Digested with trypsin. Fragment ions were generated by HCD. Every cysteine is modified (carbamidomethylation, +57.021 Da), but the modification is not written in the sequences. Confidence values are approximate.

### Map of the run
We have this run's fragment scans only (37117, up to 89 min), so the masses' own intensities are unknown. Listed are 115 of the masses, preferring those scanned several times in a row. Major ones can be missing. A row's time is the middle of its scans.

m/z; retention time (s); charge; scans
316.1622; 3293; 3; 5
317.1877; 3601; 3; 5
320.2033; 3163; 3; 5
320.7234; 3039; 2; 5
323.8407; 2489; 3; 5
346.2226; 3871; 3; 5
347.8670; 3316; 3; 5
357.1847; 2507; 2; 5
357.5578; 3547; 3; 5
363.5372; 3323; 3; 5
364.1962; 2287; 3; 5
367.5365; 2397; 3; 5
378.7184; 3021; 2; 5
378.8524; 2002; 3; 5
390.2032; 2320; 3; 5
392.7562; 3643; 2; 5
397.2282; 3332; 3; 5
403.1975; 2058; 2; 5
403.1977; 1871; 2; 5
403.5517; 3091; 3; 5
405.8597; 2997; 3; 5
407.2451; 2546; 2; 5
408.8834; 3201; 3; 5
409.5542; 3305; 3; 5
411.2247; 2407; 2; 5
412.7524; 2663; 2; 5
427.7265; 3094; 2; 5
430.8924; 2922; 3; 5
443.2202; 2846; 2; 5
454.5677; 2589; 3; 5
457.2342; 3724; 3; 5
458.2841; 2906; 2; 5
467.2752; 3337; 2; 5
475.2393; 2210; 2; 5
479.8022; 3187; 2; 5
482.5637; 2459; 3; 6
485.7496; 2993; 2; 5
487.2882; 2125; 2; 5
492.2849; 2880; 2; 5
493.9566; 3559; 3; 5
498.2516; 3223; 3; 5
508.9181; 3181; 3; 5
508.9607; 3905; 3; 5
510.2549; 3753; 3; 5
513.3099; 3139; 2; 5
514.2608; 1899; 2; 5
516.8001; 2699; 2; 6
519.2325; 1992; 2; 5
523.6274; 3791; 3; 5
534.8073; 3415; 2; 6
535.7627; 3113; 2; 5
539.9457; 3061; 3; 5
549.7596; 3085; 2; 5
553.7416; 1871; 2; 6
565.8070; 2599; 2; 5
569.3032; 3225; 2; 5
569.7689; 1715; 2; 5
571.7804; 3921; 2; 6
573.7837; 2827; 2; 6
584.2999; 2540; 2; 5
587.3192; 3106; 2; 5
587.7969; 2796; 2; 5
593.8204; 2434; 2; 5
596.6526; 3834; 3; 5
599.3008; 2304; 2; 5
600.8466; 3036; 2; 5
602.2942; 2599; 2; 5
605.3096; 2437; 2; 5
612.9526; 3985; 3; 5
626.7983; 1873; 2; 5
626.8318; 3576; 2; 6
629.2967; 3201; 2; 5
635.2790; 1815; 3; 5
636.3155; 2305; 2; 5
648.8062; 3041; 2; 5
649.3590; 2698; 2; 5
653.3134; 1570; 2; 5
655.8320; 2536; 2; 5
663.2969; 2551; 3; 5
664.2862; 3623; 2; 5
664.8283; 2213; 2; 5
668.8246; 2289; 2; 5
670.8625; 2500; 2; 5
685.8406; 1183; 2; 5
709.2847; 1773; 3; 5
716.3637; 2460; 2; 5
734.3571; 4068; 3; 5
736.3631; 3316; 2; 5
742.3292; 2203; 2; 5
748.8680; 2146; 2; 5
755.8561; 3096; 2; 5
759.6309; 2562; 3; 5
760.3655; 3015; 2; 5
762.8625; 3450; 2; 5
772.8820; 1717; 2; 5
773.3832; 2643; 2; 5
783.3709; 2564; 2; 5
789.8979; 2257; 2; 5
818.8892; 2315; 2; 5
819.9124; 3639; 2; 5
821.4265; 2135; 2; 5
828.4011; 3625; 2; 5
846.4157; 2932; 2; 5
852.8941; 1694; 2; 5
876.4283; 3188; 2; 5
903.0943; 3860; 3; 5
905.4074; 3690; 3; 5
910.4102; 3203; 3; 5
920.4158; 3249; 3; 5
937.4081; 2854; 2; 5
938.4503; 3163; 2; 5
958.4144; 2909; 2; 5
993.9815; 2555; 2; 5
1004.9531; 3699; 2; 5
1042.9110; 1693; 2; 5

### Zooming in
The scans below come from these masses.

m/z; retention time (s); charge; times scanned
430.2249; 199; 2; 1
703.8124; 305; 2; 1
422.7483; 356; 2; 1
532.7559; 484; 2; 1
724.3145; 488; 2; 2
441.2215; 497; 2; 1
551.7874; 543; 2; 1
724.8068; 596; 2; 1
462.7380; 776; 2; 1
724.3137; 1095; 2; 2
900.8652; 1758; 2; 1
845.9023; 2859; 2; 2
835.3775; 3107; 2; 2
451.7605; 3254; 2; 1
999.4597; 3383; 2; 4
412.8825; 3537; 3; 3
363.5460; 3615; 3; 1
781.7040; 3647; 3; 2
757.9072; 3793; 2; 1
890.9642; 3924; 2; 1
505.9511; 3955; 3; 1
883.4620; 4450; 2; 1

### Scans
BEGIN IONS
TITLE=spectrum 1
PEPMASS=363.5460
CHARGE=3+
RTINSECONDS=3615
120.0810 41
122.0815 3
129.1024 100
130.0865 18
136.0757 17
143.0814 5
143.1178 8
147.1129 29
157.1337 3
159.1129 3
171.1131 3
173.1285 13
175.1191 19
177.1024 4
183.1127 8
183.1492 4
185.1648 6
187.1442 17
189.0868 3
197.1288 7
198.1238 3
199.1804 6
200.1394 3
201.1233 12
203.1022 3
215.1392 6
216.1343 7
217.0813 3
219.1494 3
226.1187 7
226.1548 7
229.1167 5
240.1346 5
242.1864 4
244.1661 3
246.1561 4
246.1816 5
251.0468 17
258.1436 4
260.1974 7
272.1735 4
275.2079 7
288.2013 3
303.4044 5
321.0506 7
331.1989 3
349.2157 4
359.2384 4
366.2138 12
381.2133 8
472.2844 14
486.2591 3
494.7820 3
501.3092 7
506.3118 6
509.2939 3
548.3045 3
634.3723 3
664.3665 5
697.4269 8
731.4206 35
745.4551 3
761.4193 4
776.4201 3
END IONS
Labelled peaks:
| m/z | ion |
|---|---|
| 120.0810 | imm. F |
| 143.0814 | b2 |
| 175.1191 | y1 |
| 246.1561 | y2 |
| 359.2384 | y3 |
| 366.2138 | y6 2+ |
| 506.3118 | y4 |
| 509.2939 | y9 2+ |
| 634.3723 | y5 |
| 731.4206 | y6 |
Proposed sequence: AASKPQFLAR
Conf.: 99%
Not ruled out: none in contention

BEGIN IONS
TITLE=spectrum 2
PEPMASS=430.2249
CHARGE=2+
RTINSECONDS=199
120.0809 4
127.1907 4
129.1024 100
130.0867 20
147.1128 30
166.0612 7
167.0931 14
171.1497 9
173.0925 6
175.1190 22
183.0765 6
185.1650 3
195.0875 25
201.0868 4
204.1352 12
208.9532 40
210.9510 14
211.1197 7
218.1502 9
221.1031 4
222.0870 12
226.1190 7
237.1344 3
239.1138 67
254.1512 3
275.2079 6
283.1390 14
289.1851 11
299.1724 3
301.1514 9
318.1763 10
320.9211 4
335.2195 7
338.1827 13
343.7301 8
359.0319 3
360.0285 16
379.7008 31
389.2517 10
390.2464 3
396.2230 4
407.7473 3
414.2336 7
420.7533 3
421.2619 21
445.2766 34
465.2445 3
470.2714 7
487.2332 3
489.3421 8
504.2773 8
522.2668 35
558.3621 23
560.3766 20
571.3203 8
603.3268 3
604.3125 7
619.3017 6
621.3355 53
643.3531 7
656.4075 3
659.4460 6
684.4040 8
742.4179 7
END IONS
Labelled peaks:
| m/z | ion |
|---|---|
| 120.0809 | imm. F |
| 129.1024 | y1-H2O |
| 130.0867 | y1-NH3 |
| 147.1128 | y1 |
| 204.1352 | y2 |
| 211.1197 | a2 |
| 221.1031 | b2-H2O |
| 239.1138 | b2 |
| 301.1514 | y3-NH3 |
| 318.1763 | y3 |
| 338.1827 | b3 |
| 379.7008 | y7 2+ |
| 465.2445 | y4 |
| 522.2668 | y5 |
| 604.3125 | y6-NH3 |
| 621.3355 | y6 |
Proposed sequence: THVGFNGK
Conf.: 99%
Not ruled out: none in contention

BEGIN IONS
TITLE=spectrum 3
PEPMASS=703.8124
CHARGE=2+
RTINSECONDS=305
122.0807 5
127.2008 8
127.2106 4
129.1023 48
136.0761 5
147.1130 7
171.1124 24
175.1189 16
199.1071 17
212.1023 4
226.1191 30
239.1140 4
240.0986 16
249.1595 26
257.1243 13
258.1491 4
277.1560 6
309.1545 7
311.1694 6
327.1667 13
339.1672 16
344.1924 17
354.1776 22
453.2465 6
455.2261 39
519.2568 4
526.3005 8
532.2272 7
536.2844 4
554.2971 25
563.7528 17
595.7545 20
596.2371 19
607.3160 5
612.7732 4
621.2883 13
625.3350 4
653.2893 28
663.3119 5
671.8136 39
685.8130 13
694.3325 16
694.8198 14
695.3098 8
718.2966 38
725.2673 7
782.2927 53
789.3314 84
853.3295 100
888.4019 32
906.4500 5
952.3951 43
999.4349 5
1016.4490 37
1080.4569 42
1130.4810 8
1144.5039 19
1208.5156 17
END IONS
Labelled peaks:
| m/z | ion |
|---|---|
| 171.1124 | a2 |
| 175.1189 | y1 |
| 199.1071 | b2 |
| 226.1191 | int PQ |
| 257.1243 | int QQ |
| 309.1545 | b3-H2O |
| 327.1667 | b3 |
| 354.1776 | int PQQ |
| 453.2465 | int PQQV |
| 455.2261 | b4 |
| 526.3005 | a5 |
| 532.2272 | y4-CH4SO |
| 536.2844 | b5-H2O |
| 554.2971 | b5 |
| 595.7545 | y10-H2O 2+ |
| 596.2371 | y4 |
| 607.3160 | b6-H2O |
| 621.2883 | y11-CH4SO 2+ |
| 625.3350 | b6 |
| 653.2893 | y11 2+ |
| 671.8136 | precursor-CH4SO 2+ |
| 718.2966 | y6-CH4SO |
| 725.2673 | y5 |
| 782.2927 | y6 |
| 789.3314 | y7-CH4SO |
| 853.3295 | y7 |
| 888.4019 | y8-CH4SO |
| 952.3951 | y8 |
| 1080.4569 | y9 |
| 1208.5156 | y10 |
Proposed sequence: TPQQVAGENCM[Oxidation]R
Conf.: 99%
Not ruled out: none in contention

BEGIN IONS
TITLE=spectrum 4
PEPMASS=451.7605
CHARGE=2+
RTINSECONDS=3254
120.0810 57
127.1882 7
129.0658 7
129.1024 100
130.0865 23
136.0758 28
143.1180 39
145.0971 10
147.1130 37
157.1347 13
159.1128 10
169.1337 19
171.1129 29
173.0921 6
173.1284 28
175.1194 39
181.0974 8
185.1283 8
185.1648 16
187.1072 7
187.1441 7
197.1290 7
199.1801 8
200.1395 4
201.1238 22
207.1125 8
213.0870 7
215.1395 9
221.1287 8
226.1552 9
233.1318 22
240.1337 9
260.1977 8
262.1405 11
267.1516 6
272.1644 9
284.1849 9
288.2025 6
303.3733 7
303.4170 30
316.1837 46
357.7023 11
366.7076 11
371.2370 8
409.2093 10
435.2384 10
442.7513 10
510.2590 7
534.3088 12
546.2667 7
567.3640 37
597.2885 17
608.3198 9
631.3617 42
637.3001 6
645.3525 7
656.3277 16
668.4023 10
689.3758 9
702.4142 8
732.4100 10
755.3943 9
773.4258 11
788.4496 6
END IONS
Labelled peaks:
| m/z | ion |
|---|---|
| 143.1180 | a2 |
| 171.1129 | b2 |
| 175.1194 | y1 |
| 272.1644 | b3 |
| 284.1849 | y5-CH4SO 2+ |
| 288.2025 | y2 |
| 316.1837 | y5 2+ |
| 357.7023 | y6-H2O 2+ |
| 366.7076 | y6 2+ |
| 435.2384 | y3 |
| 442.7513 | precursor-H2O 2+ |
| 534.3088 | y4 |
| 567.3640 | y5-CH4SO |
| 631.3617 | y5 |
| 732.4100 | y6 |
Proposed sequence: GLTPVM[Oxidation]LR
Conf.: 99%
Not ruled out: none in contention

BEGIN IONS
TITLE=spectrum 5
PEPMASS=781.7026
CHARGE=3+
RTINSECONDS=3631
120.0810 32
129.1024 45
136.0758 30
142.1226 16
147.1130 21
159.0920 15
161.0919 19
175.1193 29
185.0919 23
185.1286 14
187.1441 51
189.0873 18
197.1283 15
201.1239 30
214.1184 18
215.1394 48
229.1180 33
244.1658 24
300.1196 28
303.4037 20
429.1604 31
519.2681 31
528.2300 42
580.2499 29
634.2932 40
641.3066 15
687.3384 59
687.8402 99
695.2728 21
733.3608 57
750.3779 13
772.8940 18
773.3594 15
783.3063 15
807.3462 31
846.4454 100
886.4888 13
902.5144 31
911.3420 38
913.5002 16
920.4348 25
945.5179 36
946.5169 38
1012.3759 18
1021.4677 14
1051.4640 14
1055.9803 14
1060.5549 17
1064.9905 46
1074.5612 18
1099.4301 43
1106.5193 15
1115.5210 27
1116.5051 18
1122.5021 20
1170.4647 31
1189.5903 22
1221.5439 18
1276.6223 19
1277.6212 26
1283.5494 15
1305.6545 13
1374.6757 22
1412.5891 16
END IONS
Labelled peaks:
| m/z | ion |
|---|---|
| 175.1193 | y1 |
| 187.1441 | a2 |
| 197.1283 | b2-H2O |
| 215.1394 | b2 |
| 580.2499 | y5 |
| 695.2728 | y6 |
| 772.8940 | b15-NH3 2+ |
| 911.3420 | y8 |
| 913.5002 | b9-H2O |
| 1021.4677 | y19 2+ |
| 1055.9803 | y20-H2O 2+ |
| 1060.5549 | b10 |
| 1064.9905 | y20 2+ |
| 1099.4301 | y10 |
| 1106.5193 | y21-H2O 2+ |
| 1115.5210 | y21 2+ |
| 1170.4647 | y11 |
| 1283.5494 | y12 |
| 1412.5891 | y13 |
Proposed sequence: ITSGETTLKELASTESDCSSAR
Conf.: 99%
Not ruled out: none in contention

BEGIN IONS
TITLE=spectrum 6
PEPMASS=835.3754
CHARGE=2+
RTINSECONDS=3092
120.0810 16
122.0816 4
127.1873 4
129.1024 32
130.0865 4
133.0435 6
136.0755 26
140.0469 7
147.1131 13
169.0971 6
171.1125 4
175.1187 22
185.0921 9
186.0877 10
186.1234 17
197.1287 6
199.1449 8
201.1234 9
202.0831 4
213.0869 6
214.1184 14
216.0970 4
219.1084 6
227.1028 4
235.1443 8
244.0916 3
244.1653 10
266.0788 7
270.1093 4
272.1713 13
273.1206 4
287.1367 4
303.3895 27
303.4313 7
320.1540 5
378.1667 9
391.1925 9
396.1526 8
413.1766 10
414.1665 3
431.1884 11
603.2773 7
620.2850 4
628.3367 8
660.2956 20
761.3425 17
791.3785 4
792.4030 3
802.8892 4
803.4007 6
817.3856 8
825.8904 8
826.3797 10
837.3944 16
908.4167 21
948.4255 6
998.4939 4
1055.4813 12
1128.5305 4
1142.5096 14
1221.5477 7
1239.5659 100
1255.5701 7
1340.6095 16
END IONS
Labelled peaks:
| m/z | ion |
|---|---|
| 120.0810 | imm. F |
| 175.1187 | y1 |
| 185.0921 | int PS |
| 186.0877 | int GQ |
| 202.0831 | b3 |
| 213.0869 | int PD |
| 270.1093 | int GPD |
| 273.1206 | y2-NH3 |
| 287.1367 | int GQT |
| 391.1925 | y3 |
| 413.1766 | b5-H2O |
| 414.1665 | b5-NH3 |
| 431.1884 | b5 |
| 603.2773 | y5 |
| 620.2850 | y11 2+ |
| 660.2956 | y6 |
| 761.3425 | y7 |
| 826.3797 | precursor-H2O 2+ |
| 908.4167 | y8 |
| 1055.4813 | y9 |
| 1142.5096 | y10 |
| 1221.5477 | y11-H2O |
| 1239.5659 | y11 |
| 1340.6095 | y12 |
Proposed sequence: GSGQTPSFFTGPDTDR
Conf.: 99%
Not ruled out: none in contention

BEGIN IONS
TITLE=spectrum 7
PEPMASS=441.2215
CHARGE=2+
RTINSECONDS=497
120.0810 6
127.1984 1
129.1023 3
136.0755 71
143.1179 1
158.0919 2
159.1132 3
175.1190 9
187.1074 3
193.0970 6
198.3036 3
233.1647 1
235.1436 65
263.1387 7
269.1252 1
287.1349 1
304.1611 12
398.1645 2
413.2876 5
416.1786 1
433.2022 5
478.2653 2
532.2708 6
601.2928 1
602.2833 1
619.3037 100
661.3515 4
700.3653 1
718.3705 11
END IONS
Labelled peaks:
| m/z | ion |
|---|---|
| 136.0755 | imm. Y |
| 158.0919 | y1-NH3 |
| 159.1132 | int VS-CO |
| 175.1190 | y1 |
| 187.1074 | int VS |
| 235.1436 | a2 |
| 263.1387 | b2 |
| 287.1349 | y2-NH3 |
| 304.1611 | y2 |
| 416.1786 | y3-NH3 |
| 433.2022 | y3 |
| 532.2708 | y4 |
| 601.2928 | y5-H2O |
| 602.2833 | y5-NH3 |
| 619.3037 | y5 |
| 700.3653 | y6-H2O |
| 718.3705 | y6 |
Proposed sequence: YVSVEER
Conf.: 99%
Not ruled out: none in contention

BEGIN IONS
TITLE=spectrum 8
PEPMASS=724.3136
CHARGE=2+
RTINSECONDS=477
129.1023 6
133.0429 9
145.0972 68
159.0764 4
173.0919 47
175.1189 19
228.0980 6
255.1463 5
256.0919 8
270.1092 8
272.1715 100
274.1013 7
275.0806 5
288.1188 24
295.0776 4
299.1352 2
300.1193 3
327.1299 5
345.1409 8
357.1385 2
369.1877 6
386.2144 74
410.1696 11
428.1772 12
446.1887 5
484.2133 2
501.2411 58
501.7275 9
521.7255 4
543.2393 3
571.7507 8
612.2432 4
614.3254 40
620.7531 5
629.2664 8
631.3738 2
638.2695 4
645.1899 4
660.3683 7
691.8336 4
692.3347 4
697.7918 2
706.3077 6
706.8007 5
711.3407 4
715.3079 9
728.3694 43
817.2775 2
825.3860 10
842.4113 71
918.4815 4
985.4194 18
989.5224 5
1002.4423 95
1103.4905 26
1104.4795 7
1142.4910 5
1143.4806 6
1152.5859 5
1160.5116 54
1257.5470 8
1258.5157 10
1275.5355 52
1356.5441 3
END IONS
Labelled peaks:
| m/z | ion |
|---|---|
| 133.0429 | imm. C(cam) |
| 145.0972 | a2 |
| 159.0764 | int GT |
| 173.0919 | b2 |
| 175.1189 | y1 |
| 255.1463 | y2-NH3 |
| 256.0919 | int DGT-H2O |
| 270.1092 | b3-H2O |
| 272.1715 | y2 |
| 274.1013 | int DGT |
| 275.0806 | int CN |
| 288.1188 | b3 |
| 327.1299 | b4-H2O |
| 345.1409 | b4 |
| 369.1877 | y3-NH3 |
| 386.2144 | y3 |
| 428.1772 | b5-H2O |
| 446.1887 | b5 |
| 484.2133 | y4-NH3 |
| 501.2411 | y4 |
| 501.7275 | y8 2+ |
| 543.2393 | y9-H2O 2+ |
| 571.7507 | y10-H2O 2+ |
| 614.3254 | y5 |
| 629.2664 | y11-H2O 2+ |
| 638.2695 | y11 2+ |
| 711.3407 | y6-NH3 |
| 715.3079 | precursor-H2O 2+ |
| 728.3694 | y6 |
| 817.2775 | b8-NH3 |
| 825.3860 | y7-NH3 |
| 842.4113 | y7 |
| 985.4194 | y8-NH3 |
| 1002.4423 | y8 |
| 1103.4905 | y9 |
| 1142.4910 | y10-H2O |
| 1143.4806 | y10-NH3 |
| 1160.5116 | y10 |
| 1258.5157 | y11-NH3 |
| 1275.5355 | y11 |
Proposed sequence: TADGTCNNLDNPR
Conf.: 99%
Not ruled out: none in contention

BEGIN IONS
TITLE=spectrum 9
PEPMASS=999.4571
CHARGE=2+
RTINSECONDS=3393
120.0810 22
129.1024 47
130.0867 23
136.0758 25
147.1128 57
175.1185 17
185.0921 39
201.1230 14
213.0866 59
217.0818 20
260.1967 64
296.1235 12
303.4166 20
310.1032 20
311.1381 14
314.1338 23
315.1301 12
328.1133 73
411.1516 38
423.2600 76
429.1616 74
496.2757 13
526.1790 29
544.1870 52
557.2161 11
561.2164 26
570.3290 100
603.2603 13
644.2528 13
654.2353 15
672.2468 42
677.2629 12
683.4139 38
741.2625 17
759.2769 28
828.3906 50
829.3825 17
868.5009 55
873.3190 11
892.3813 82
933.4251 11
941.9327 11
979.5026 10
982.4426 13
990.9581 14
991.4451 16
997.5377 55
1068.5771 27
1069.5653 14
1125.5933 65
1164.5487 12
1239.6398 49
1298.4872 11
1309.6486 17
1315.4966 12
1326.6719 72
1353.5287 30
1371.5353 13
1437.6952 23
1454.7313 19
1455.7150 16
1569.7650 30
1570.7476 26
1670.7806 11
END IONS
Labelled peaks:
| m/z | ion |
|---|---|
| 120.0810 | imm. F |
| 129.1024 | y1-H2O |
| 130.0867 | y1-NH3 |
| 136.0758 | imm. Y |
| 147.1128 | y1 |
| 185.0921 | a2 |
| 213.0866 | b2 |
| 217.0818 | int DT |
| 260.1967 | y2 |
| 296.1235 | int PDT-H2O |
| 310.1032 | b3-H2O |
| 311.1381 | int FY |
| 314.1338 | int PDT |
| 315.1301 | int EGQ |
| 328.1133 | b3 |
| 411.1516 | b4-H2O |
| 423.2600 | y3 |
| 429.1616 | b4 |
| 526.1790 | b5-H2O |
| 544.1870 | b5 |
| 557.2161 | int PDTDQ |
| 570.3290 | y4 |
| 644.2528 | a6 |
| 654.2353 | b6-H2O |
| 672.2468 | b6 |
| 683.4139 | y5 |
| 741.2625 | b7-H2O |
| 759.2769 | b7 |
| 868.5009 | y7 |
| 873.3190 | b8 |
| 933.4251 | y17-NH3 2+ |
| 941.9327 | y17 2+ |
| 990.9581 | precursor-NH3 2+ |
| 997.5377 | y8 |
| 1068.5771 | y9 |
| 1125.5933 | y10 |
| 1239.6398 | y11 |
| 1298.4872 | b13-NH3 |
| 1309.6486 | y12-NH3 |
| 1315.4966 | b13 |
| 1326.6719 | y12 |
| 1437.6952 | y13-NH3 |
| 1454.7313 | y13 |
| 1569.7650 | y14 |
| 1670.7806 | y15 |
Proposed sequence: DPDTDQSNGAEGQIFYLK
Conf.: 99%
Not ruled out: none in contention

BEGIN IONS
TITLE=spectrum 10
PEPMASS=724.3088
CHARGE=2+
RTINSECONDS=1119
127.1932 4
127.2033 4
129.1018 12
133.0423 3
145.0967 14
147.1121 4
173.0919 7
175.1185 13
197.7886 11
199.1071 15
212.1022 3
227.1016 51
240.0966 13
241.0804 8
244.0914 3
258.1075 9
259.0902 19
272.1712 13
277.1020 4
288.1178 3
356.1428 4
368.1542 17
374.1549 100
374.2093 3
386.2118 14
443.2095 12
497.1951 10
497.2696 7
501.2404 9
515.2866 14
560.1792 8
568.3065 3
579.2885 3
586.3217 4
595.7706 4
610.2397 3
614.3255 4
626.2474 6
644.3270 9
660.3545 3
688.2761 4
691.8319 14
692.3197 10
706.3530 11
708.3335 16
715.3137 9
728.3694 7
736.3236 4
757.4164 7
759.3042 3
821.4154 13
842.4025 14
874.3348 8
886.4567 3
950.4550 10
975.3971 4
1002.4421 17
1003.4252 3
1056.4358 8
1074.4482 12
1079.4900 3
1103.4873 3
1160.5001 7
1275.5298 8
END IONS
Same precursor as scan 8, but 11 min later. The peaks in common include scan 8's y4, y5, y6, y7, y8, y9, y10 and y11.
Labelled peaks:
| m/z | ion |
|---|---|
| 133.0423 | imm. C(cam) |
| 145.0967 | a2 |
| 173.0919 | b2 |
| 175.1185 | y1 |
| 244.0914 | int ADG |
| 272.1712 | y2 |
| 288.1178 | b3 |
| 386.2118 | y3 |
| 501.2404 | y4 |
| 614.3255 | y5 |
| 715.3137 | precursor-H2O 2+ |
| 728.3694 | y6 |
| 842.4025 | y7 |
| 1002.4421 | y8 |
| 1103.4873 | y9 |
| 1160.5001 | y10 |
| 1275.5298 | y11 |
Proposed sequence: TADGTCNNLDNPR
Conf.: 90%
Not ruled out: none in contention

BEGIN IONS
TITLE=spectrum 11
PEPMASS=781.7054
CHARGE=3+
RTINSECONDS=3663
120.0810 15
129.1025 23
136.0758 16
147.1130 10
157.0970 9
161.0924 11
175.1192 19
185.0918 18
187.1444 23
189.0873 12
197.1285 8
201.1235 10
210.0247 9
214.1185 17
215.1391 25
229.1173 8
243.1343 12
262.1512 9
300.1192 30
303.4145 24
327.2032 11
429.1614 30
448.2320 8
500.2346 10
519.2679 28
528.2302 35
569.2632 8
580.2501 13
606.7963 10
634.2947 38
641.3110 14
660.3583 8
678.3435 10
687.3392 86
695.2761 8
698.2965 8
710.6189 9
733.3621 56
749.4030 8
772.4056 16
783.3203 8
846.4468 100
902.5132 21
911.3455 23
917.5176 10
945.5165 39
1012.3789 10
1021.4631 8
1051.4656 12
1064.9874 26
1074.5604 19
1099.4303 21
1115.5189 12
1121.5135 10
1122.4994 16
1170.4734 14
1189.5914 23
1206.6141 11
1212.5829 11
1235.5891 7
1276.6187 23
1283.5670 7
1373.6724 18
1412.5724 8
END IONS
The same precursor as scan 5. Shared peaks include scan 5's y8, y10, y11, y12, y13, y19 2+, y20 2+ and y21 2+.
Labelled peaks:
| m/z | ion |
|---|---|
| 175.1192 | y1 |
| 187.1444 | a2 |
| 197.1285 | b2-H2O |
| 215.1391 | b2 |
| 580.2501 | y5 |
| 695.2761 | y6 |
| 698.2965 | y13-NH3 2+ |
| 772.4056 | b15-H2O 2+ |
| 911.3455 | y8 |
| 1021.4631 | y19 2+ |
| 1064.9874 | y20 2+ |
| 1099.4303 | y10 |
| 1115.5189 | y21 2+ |
| 1170.4734 | y11 |
| 1283.5670 | y12 |
| 1412.5724 | y13 |
Proposed sequence: ITSGETTLKELASTESDCSSAR
Conf.: 99%
Not ruled out: none in contention

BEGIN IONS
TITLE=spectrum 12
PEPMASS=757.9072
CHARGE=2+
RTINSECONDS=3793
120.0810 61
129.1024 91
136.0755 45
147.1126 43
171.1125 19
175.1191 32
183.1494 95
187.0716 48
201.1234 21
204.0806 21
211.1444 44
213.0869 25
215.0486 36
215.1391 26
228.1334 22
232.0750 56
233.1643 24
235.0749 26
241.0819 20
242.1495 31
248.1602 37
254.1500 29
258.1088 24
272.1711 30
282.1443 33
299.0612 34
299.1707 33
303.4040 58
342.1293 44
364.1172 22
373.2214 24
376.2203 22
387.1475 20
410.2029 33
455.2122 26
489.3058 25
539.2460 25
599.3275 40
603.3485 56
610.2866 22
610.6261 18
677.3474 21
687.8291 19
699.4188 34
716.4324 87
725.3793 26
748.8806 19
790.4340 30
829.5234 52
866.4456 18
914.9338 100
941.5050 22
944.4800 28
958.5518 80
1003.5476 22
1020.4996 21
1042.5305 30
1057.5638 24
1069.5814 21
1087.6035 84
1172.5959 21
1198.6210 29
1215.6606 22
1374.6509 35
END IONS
Labelled peaks:
| m/z | ion |
|---|---|
| 129.1024 | y1-H2O |
| 147.1126 | y1 |
| 187.0716 | b2 |
| 248.1602 | y2 |
| 282.1443 | b3-H2O |
| 299.1707 | int GLQ |
| 376.2203 | y3 |
| 410.2029 | b4-H2O |
| 489.3058 | y4 |
| 539.2460 | b5-H2O |
| 599.3275 | y10-H2O 2+ |
| 603.3485 | y5 |
| 716.4324 | y6 |
| 829.5234 | y7 |
| 958.5518 | y8 |
| 1069.5814 | y9-H2O |
| 1087.6035 | y9 |
| 1198.6210 | y10-NH3 |
| 1215.6606 | y10 |
Proposed sequence: EGLQEEILNLQTK
Conf.: 99%
Not ruled out: none in contention

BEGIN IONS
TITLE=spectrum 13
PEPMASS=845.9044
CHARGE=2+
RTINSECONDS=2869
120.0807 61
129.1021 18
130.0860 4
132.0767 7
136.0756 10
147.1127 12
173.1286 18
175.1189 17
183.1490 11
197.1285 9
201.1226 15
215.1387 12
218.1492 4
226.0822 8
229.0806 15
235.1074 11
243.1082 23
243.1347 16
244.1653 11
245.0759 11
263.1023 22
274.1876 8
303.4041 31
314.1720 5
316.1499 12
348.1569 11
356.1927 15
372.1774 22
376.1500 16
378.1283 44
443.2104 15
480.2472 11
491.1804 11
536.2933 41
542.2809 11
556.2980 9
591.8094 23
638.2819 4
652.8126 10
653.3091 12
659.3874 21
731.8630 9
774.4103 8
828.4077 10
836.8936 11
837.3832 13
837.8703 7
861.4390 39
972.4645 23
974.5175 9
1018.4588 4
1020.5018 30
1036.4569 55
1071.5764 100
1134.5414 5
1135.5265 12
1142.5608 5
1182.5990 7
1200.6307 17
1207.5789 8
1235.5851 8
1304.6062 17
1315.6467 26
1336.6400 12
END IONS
Labelled peaks:
| m/z | ion |
|---|---|
| 120.0807 | imm. F |
| 173.1286 | int IS-CO |
| 175.1189 | y1 |
| 201.1226 | int IS |
| 229.0806 | b2 |
| 235.1074 | int DF-CO |
| 245.0759 | int DE |
| 263.1023 | int DF |
| 274.1876 | y2 |
| 316.1499 | int ISD |
| 348.1569 | a3 |
| 376.1500 | b3 |
| 378.1283 | int DFD |
| 491.1804 | b4 |
| 536.2933 | y9 2+ |
| 591.8094 | y10-H2O 2+ |
| 659.3874 | y5 |
| 731.8630 | y12 2+ |
| 774.4103 | y6 |
| 836.8936 | precursor-H2O 2+ |
| 837.3832 | precursor-NH3 2+ |
| 861.4390 | y7 |
| 974.5175 | y8 |
| 1071.5764 | y9 |
| 1182.5990 | y10-H2O |
| 1200.6307 | y10 |
| 1315.6467 | y11 |
Proposed sequence: [Acetyl]-ADFDEPISDQEKVR
Conf.: 99%
Not ruled out: none in contention
Probable co-eluting peptide: NQLTTNPENTVFDAK [z=2] - y1 147.1127, y2 218.1492, b2 243.1082, b3 356.1927, y4 480.2472, y9 1020.5018, y10 1134.5414, y11 1235.5851, y12 1336.6400

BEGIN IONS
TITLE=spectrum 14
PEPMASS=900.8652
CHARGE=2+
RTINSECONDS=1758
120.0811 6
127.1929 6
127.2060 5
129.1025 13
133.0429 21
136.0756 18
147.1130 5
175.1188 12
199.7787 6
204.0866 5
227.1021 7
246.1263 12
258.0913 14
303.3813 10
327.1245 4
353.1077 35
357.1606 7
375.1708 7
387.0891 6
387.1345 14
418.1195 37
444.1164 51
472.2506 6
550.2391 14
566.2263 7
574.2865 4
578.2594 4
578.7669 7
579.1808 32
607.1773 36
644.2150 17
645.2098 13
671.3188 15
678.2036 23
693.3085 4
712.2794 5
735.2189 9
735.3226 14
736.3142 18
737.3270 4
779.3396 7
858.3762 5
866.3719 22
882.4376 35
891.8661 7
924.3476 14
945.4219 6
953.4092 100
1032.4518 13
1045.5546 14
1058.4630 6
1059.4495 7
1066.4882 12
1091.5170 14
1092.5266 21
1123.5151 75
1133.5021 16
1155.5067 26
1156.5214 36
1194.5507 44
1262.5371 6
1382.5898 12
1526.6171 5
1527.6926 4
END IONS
Labelled peaks:
| m/z | ion |
|---|---|
| 129.1025 | y1-H2O |
| 133.0429 | a1 |
| 147.1130 | y1 |
| 258.0913 | b2 |
| 418.1195 | b3 |
| 578.2594 | y10 2+ |
| 644.2150 | b5 |
| 671.3188 | y6-CH4SO |
| 735.3226 | y6 |
| 1058.4630 | y9 |
| 1091.5170 | y10-CH4SO |
| 1092.5266 | y10-CH4SO iso1 |
| 1155.5067 | y10 |
Proposed sequence: CPCPEPPPEPPM[Oxidation]SCK isolated at M+2
Conf.: 65%
Not ruled out: none in contention

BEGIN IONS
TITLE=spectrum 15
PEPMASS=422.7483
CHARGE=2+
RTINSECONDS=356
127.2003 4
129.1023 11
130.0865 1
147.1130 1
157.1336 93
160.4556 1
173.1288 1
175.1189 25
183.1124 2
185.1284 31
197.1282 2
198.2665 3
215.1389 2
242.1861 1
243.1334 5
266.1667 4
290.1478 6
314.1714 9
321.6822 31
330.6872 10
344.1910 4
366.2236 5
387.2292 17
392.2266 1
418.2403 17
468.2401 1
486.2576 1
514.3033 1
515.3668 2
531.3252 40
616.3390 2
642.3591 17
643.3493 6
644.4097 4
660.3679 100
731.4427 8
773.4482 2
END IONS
Labelled peaks:
| m/z | ion |
|---|---|
| 157.1336 | a2 |
| 175.1189 | y1 |
| 185.1284 | b2 |
| 215.1389 | int IE-CO |
| 242.1861 | int LK |
| 243.1334 | int IE |
| 266.1667 | y4 2+ |
| 290.1478 | y2 |
| 314.1714 | b3 |
| 321.6822 | y5-H2O 2+ |
| 330.6872 | y5 2+ |
| 387.2292 | y6 2+ |
| 418.2403 | y3 |
| 486.2576 | int ELKD |
| 514.3033 | y4-NH3 |
| 531.3252 | y4 |
| 642.3591 | y5-H2O |
| 660.3679 | y5 |
| 773.4482 | y6 |
Proposed sequence: AIELKDR
Conf.: 90%
Not ruled out: none in contention

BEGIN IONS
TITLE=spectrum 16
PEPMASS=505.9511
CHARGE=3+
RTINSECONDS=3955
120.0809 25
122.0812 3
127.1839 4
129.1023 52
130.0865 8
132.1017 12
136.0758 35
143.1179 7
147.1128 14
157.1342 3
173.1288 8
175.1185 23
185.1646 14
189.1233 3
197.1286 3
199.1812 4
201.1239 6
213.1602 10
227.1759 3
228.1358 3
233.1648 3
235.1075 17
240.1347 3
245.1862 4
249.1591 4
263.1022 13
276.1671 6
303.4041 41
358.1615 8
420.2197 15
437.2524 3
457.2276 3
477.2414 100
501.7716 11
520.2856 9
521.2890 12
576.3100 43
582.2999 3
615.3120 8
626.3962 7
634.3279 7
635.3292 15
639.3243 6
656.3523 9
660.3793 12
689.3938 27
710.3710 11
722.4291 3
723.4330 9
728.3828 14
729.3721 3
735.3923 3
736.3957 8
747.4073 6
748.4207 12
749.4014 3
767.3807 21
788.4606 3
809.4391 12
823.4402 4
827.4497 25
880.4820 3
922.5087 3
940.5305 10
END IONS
Labelled peaks:
| m/z | ion |
|---|---|
| 175.1185 | y1 |
| 240.1347 | b2-H2O |
| 276.1671 | y2 |
| 358.1615 | int IDE |
| 420.2197 | y4 |
| 457.2276 | int DEIV |
| 477.2414 | y5 |
| 576.3100 | y6 |
| 689.3938 | y7 |
| 710.3710 | b6-H2O |
| 728.3828 | b6 |
| 788.4606 | y8 |
| 809.4391 | b7-H2O |
| 827.4497 | b7 |
| 940.5305 | b8 |
Proposed sequence: EKIDEIVLVGGSTR
Conf.: 99%
Not ruled out: none in contention

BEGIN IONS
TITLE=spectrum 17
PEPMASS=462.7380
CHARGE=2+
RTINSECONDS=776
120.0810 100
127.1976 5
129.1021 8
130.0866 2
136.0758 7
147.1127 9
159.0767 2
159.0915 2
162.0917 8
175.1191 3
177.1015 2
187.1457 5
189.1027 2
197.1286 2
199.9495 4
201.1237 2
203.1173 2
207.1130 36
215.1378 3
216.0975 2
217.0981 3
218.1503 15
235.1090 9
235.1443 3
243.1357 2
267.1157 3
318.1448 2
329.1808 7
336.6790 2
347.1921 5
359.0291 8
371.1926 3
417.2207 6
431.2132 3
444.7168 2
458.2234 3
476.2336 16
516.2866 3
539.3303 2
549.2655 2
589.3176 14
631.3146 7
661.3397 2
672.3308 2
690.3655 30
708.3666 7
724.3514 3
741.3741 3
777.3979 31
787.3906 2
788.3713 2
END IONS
Labelled peaks:
| m/z | ion |
|---|---|
| 120.0810 | imm. F |
| 129.1021 | y1-H2O |
| 130.0866 | y1-NH3 |
| 147.1127 | y1 |
| 187.1457 | int TI-CO |
| 197.1286 | int TI-H2O |
| 201.1237 | y2-NH3 |
| 207.1130 | a2 |
| 215.1378 | int TI |
| 217.0981 | b2-H2O |
| 218.1503 | y2 |
| 235.1090 | b2 |
| 243.1357 | int IE |
| 318.1448 | b3-H2O |
| 329.1808 | y3-H2O |
| 336.6790 | y6-H2O 2+ |
| 347.1921 | y3 |
| 431.2132 | int STIE |
| 458.2234 | y4-H2O |
| 476.2336 | y4 |
| 589.3176 | y5 |
| 690.3655 | y6 |
| 777.3979 | y7 |
Proposed sequence: FSTIEEAK
Conf.: 95%
Not ruled out: none in contention

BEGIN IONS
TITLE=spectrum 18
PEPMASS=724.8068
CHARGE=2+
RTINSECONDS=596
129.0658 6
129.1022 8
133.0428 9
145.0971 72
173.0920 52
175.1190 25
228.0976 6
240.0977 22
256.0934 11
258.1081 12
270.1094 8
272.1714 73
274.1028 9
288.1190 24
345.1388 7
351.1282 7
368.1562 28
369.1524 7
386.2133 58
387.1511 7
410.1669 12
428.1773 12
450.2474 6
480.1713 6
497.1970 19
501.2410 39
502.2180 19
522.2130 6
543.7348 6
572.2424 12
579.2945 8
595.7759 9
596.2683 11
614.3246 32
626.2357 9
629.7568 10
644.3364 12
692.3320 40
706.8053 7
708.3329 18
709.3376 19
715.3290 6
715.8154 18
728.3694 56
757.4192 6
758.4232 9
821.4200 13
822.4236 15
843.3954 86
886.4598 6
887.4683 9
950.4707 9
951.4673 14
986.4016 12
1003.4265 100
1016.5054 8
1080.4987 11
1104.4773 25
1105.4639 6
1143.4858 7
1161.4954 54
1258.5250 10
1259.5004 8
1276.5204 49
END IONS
Against scan 8, the neutral mass is about 0.99 Da heavier. Recurring here: scan 8's b3, b4, y1, y2, y3, y4, y5 and y6. Moved by the same mass, divided by the ion's charge: scan 8's y7 to 843.3954, y8 to 1003.4265, y8 2+ to 502.2180, y9 to 1104.4773, y10 to 1161.4954.
Labelled peaks:
| m/z | ion |
|---|---|
| 133.0428 | imm. C(cam) |
| 145.0971 | a2 |
| 173.0920 | b2 |
| 175.1190 | y1 |
| 256.0934 | int DGT-H2O |
| 270.1094 | b3-H2O |
| 272.1714 | y2 |
| 274.1028 | int DGT |
| 288.1190 | b3 |
| 345.1388 | b4 |
| 386.2133 | y3 |
| 428.1773 | b5-H2O |
| 501.2410 | y4 |
| 502.2180 | y8 2+ |
| 543.7348 | y9-H2O 2+ |
| 572.2424 | y10-H2O 2+ |
| 614.3246 | y5 |
| 629.7568 | y11-H2O 2+ |
| 728.3694 | y6 |
| 843.3954 | y7 |
| 986.4016 | y8-NH3 |
| 1003.4265 | y8 |
| 1104.4773 | y9 |
| 1143.4858 | y10-H2O |
| 1161.4954 | y10 |
| 1259.5004 | y11-NH3 |
| 1276.5204 | y11 |
Proposed sequence: TADGTCN[Deamidated]NLDNPR
Conf.: 95%
Not ruled out: none in contention

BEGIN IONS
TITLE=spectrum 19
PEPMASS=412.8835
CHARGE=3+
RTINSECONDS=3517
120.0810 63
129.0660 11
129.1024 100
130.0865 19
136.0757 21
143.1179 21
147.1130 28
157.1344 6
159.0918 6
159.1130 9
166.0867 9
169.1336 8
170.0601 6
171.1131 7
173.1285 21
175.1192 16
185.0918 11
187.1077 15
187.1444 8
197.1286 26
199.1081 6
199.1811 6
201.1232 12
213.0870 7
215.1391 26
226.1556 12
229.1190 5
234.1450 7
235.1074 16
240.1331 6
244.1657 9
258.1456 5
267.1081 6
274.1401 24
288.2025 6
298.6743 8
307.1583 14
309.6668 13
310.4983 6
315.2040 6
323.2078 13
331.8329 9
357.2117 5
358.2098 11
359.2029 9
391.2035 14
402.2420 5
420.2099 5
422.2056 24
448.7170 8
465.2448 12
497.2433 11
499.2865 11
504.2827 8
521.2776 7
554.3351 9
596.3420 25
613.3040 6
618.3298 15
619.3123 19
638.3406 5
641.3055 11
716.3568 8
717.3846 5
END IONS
Labelled peaks:
| m/z | ion |
|---|---|
| 120.0810 | imm. F |
| 129.1024 | y1-H2O |
| 130.0865 | y1-NH3 |
| 147.1130 | y1 |
| 235.1074 | a2 |
| 258.1456 | y2-NH3 |
| 309.6668 | y5 2+ |
| 357.2117 | int KLD |
| 358.2098 | y3-CH4SO |
| 391.2035 | b3 |
| 422.2056 | y3 |
| 504.2827 | b4 |
| 521.2776 | y4 |
| 554.3351 | y5-CH4SO |
| 618.3298 | y5 |
| 619.3123 | b5 |
| 716.3568 | b6 |
Proposed sequence: DFKLDPVM[Oxidation]QK
Conf.: 99%
Not ruled out: none in contention

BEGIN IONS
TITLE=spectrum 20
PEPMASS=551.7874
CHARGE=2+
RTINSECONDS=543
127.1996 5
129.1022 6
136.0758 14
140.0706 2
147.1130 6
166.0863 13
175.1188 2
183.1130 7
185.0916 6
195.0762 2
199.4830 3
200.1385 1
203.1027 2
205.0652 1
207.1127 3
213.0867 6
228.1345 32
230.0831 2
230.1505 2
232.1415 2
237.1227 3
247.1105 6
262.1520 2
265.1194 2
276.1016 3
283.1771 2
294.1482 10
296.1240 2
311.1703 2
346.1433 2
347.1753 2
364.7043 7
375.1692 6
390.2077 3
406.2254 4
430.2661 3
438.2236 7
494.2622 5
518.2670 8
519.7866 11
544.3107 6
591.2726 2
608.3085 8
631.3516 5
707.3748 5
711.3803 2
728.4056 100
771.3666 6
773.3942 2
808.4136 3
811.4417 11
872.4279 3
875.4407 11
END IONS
Labelled peaks:
| m/z | ion |
|---|---|
| 175.1188 | y1 |
| 200.1385 | a3 |
| 228.1345 | b3 |
| 247.1105 | int VM[Oxidation] |
| 262.1520 | y2 |
| 311.1703 | b4-CH4SO |
| 347.1753 | a4 |
| 364.7043 | y6 2+ |
| 375.1692 | b4 |
| 390.2077 | y3 |
| 406.2254 | y7-CH4SO 2+ |
| 438.2236 | y7 2+ |
| 518.2670 | y4 |
| 519.7866 | precursor-CH4SO 2+ |
| 631.3516 | y5 |
| 711.3803 | y6-NH3 |
| 728.4056 | y6 |
| 811.4417 | y7-CH4SO |
| 875.4407 | y7 |
Proposed sequence: GAVM[Oxidation]PIQQSR
Conf.: 99%
Not ruled out: none in contention

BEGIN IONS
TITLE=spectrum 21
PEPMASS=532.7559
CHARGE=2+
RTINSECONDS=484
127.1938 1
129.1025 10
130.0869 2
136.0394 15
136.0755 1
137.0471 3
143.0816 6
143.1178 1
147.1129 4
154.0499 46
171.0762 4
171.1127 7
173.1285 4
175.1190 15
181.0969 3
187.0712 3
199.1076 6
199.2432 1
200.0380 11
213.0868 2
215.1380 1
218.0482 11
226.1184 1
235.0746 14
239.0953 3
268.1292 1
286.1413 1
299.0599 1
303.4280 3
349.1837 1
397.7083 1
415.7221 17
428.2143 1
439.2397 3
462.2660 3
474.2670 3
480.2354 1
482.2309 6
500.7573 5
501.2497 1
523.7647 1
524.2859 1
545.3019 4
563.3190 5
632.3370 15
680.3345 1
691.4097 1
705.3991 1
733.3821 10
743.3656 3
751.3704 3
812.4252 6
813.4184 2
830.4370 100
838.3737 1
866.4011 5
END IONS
Labelled peaks:
| m/z | ion |
|---|---|
| 143.0816 | int AA |
| 171.0762 | b2-CH4SO |
| 171.1127 | int PT-CO |
| 175.1190 | y1 |
| 181.0969 | int PT-H2O |
| 199.1076 | int PT |
| 235.0746 | b2 |
| 268.1292 | b3-CH4SO |
| 286.1413 | int PTS |
| 415.7221 | y8 2+ |
| 428.2143 | int PTSAA |
| 474.2670 | y4 |
| 480.2354 | y9-H2O 2+ |
| 500.7573 | precursor-CH4SO 2+ |
| 545.3019 | y5 |
| 632.3370 | y6 |
| 733.3821 | y7 |
| 812.4252 | y8-H2O |
| 830.4370 | y8 |
Proposed sequence: SM[Oxidation]PTSAAIDR
Conf.: 99%
Not ruled out: none in contention

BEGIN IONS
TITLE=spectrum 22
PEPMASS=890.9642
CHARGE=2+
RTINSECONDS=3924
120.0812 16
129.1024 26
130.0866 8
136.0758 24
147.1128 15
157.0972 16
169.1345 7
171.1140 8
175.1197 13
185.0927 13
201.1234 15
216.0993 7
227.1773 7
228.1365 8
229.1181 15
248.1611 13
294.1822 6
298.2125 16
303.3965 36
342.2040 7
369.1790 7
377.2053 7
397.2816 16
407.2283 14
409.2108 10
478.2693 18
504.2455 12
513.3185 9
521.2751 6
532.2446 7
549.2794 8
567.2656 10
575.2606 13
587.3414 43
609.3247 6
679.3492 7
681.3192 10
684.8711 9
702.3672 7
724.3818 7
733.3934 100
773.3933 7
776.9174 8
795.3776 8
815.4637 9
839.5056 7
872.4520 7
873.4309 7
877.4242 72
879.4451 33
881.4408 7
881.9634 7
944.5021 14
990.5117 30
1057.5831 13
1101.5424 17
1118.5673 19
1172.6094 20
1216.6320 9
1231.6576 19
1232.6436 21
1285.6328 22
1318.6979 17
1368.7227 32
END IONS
Labelled peaks:
| m/z | ion |
|---|---|
| 129.1024 | y1-H2O |
| 130.0866 | y1-NH3 |
| 147.1128 | y1 |
| 201.1234 | a2 |
| 229.1181 | b2 |
| 248.1611 | y2 |
| 294.1822 | int PPV |
| 377.2053 | y3 |
| 409.2108 | int PPVD |
| 587.3414 | y5 |
| 609.3247 | b6 |
| 684.8711 | y12 2+ |
| 702.3672 | y6 |
| 724.3818 | y13-H2O 2+ |
| 733.3934 | y13 2+ |
| 776.9174 | y14 2+ |
| 815.4637 | y7 |
| 881.9634 | precursor-H2O 2+ |
| 944.5021 | y8 |
| 1057.5831 | y9 |
| 1172.6094 | y10 |
| 1368.7227 | y12 |
Proposed sequence: VESPPVDIEIDPIETK
Conf.: 99%
Not ruled out: none in contention

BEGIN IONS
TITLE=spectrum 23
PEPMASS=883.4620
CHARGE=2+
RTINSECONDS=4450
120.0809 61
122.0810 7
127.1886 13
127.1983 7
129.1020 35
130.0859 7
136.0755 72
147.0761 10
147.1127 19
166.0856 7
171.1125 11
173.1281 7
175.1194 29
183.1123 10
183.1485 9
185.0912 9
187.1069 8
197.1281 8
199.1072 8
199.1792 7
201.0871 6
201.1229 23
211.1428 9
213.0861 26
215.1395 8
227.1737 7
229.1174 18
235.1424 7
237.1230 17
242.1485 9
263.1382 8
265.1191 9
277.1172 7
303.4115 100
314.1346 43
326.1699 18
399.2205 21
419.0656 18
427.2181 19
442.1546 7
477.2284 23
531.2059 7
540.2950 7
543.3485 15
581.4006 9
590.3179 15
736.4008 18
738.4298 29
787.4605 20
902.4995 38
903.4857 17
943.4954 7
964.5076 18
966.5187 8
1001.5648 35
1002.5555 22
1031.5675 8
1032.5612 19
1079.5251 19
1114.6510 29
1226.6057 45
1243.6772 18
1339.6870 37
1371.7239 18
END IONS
Labelled peaks:
| m/z | ion |
|---|---|
| 120.0809 | imm. F |
| 129.1020 | y1-H2O |
| 130.0859 | y1-NH3 |
| 147.1127 | y1 |
| 171.1125 | a2 |
| 199.1072 | b2 |
| 314.1346 | b3 |
| 326.1699 | int PDI |
| 399.2205 | a4 |
| 427.2181 | b4 |
| 477.2284 | y4 |
| 590.3179 | y5 |
| 964.5076 | y8 |
| 1079.5251 | y9 |
| 1226.6057 | y10 |
| 1339.6870 | y11 |
Proposed sequence: TPDILFDNFIITNDK
Conf.: 90%
Not ruled out: none in contention

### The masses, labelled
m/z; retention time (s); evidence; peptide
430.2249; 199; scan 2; THVGFNGK
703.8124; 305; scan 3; TPQQVAGENCM[Oxidation]R
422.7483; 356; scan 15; AIELKDR
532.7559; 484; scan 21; SM[Oxidation]PTSAAIDR
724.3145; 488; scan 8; TADGTCNNLDNPR
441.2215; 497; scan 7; YVSVEER
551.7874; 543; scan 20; GAVM[Oxidation]PIQQSR
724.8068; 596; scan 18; TADGTCN[Deamidated]NLDNPR
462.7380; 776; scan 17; FSTIEEAK
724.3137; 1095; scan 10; TADGTCNNLDNPR
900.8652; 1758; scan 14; CPCPEPPPEPPM[Oxidation]SCK isolated at M+2 (uncertain)
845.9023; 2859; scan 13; [Acetyl]-ADFDEPISDQEKVR
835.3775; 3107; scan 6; GSGQTPSFFTGPDTDR
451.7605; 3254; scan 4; GLTPVM[Oxidation]LR
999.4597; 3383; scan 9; DPDTDQSNGAEGQIFYLK
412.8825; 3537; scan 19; DFKLDPVM[Oxidation]QK
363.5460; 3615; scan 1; AASKPQFLAR
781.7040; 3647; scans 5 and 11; ITSGETTLKELASTESDCSSAR
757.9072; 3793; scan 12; EGLQEEILNLQTK
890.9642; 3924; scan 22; VESPPVDIEIDPIETK
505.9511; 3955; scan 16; EKIDEIVLVGGSTR
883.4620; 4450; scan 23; TPDILFDNFIITNDK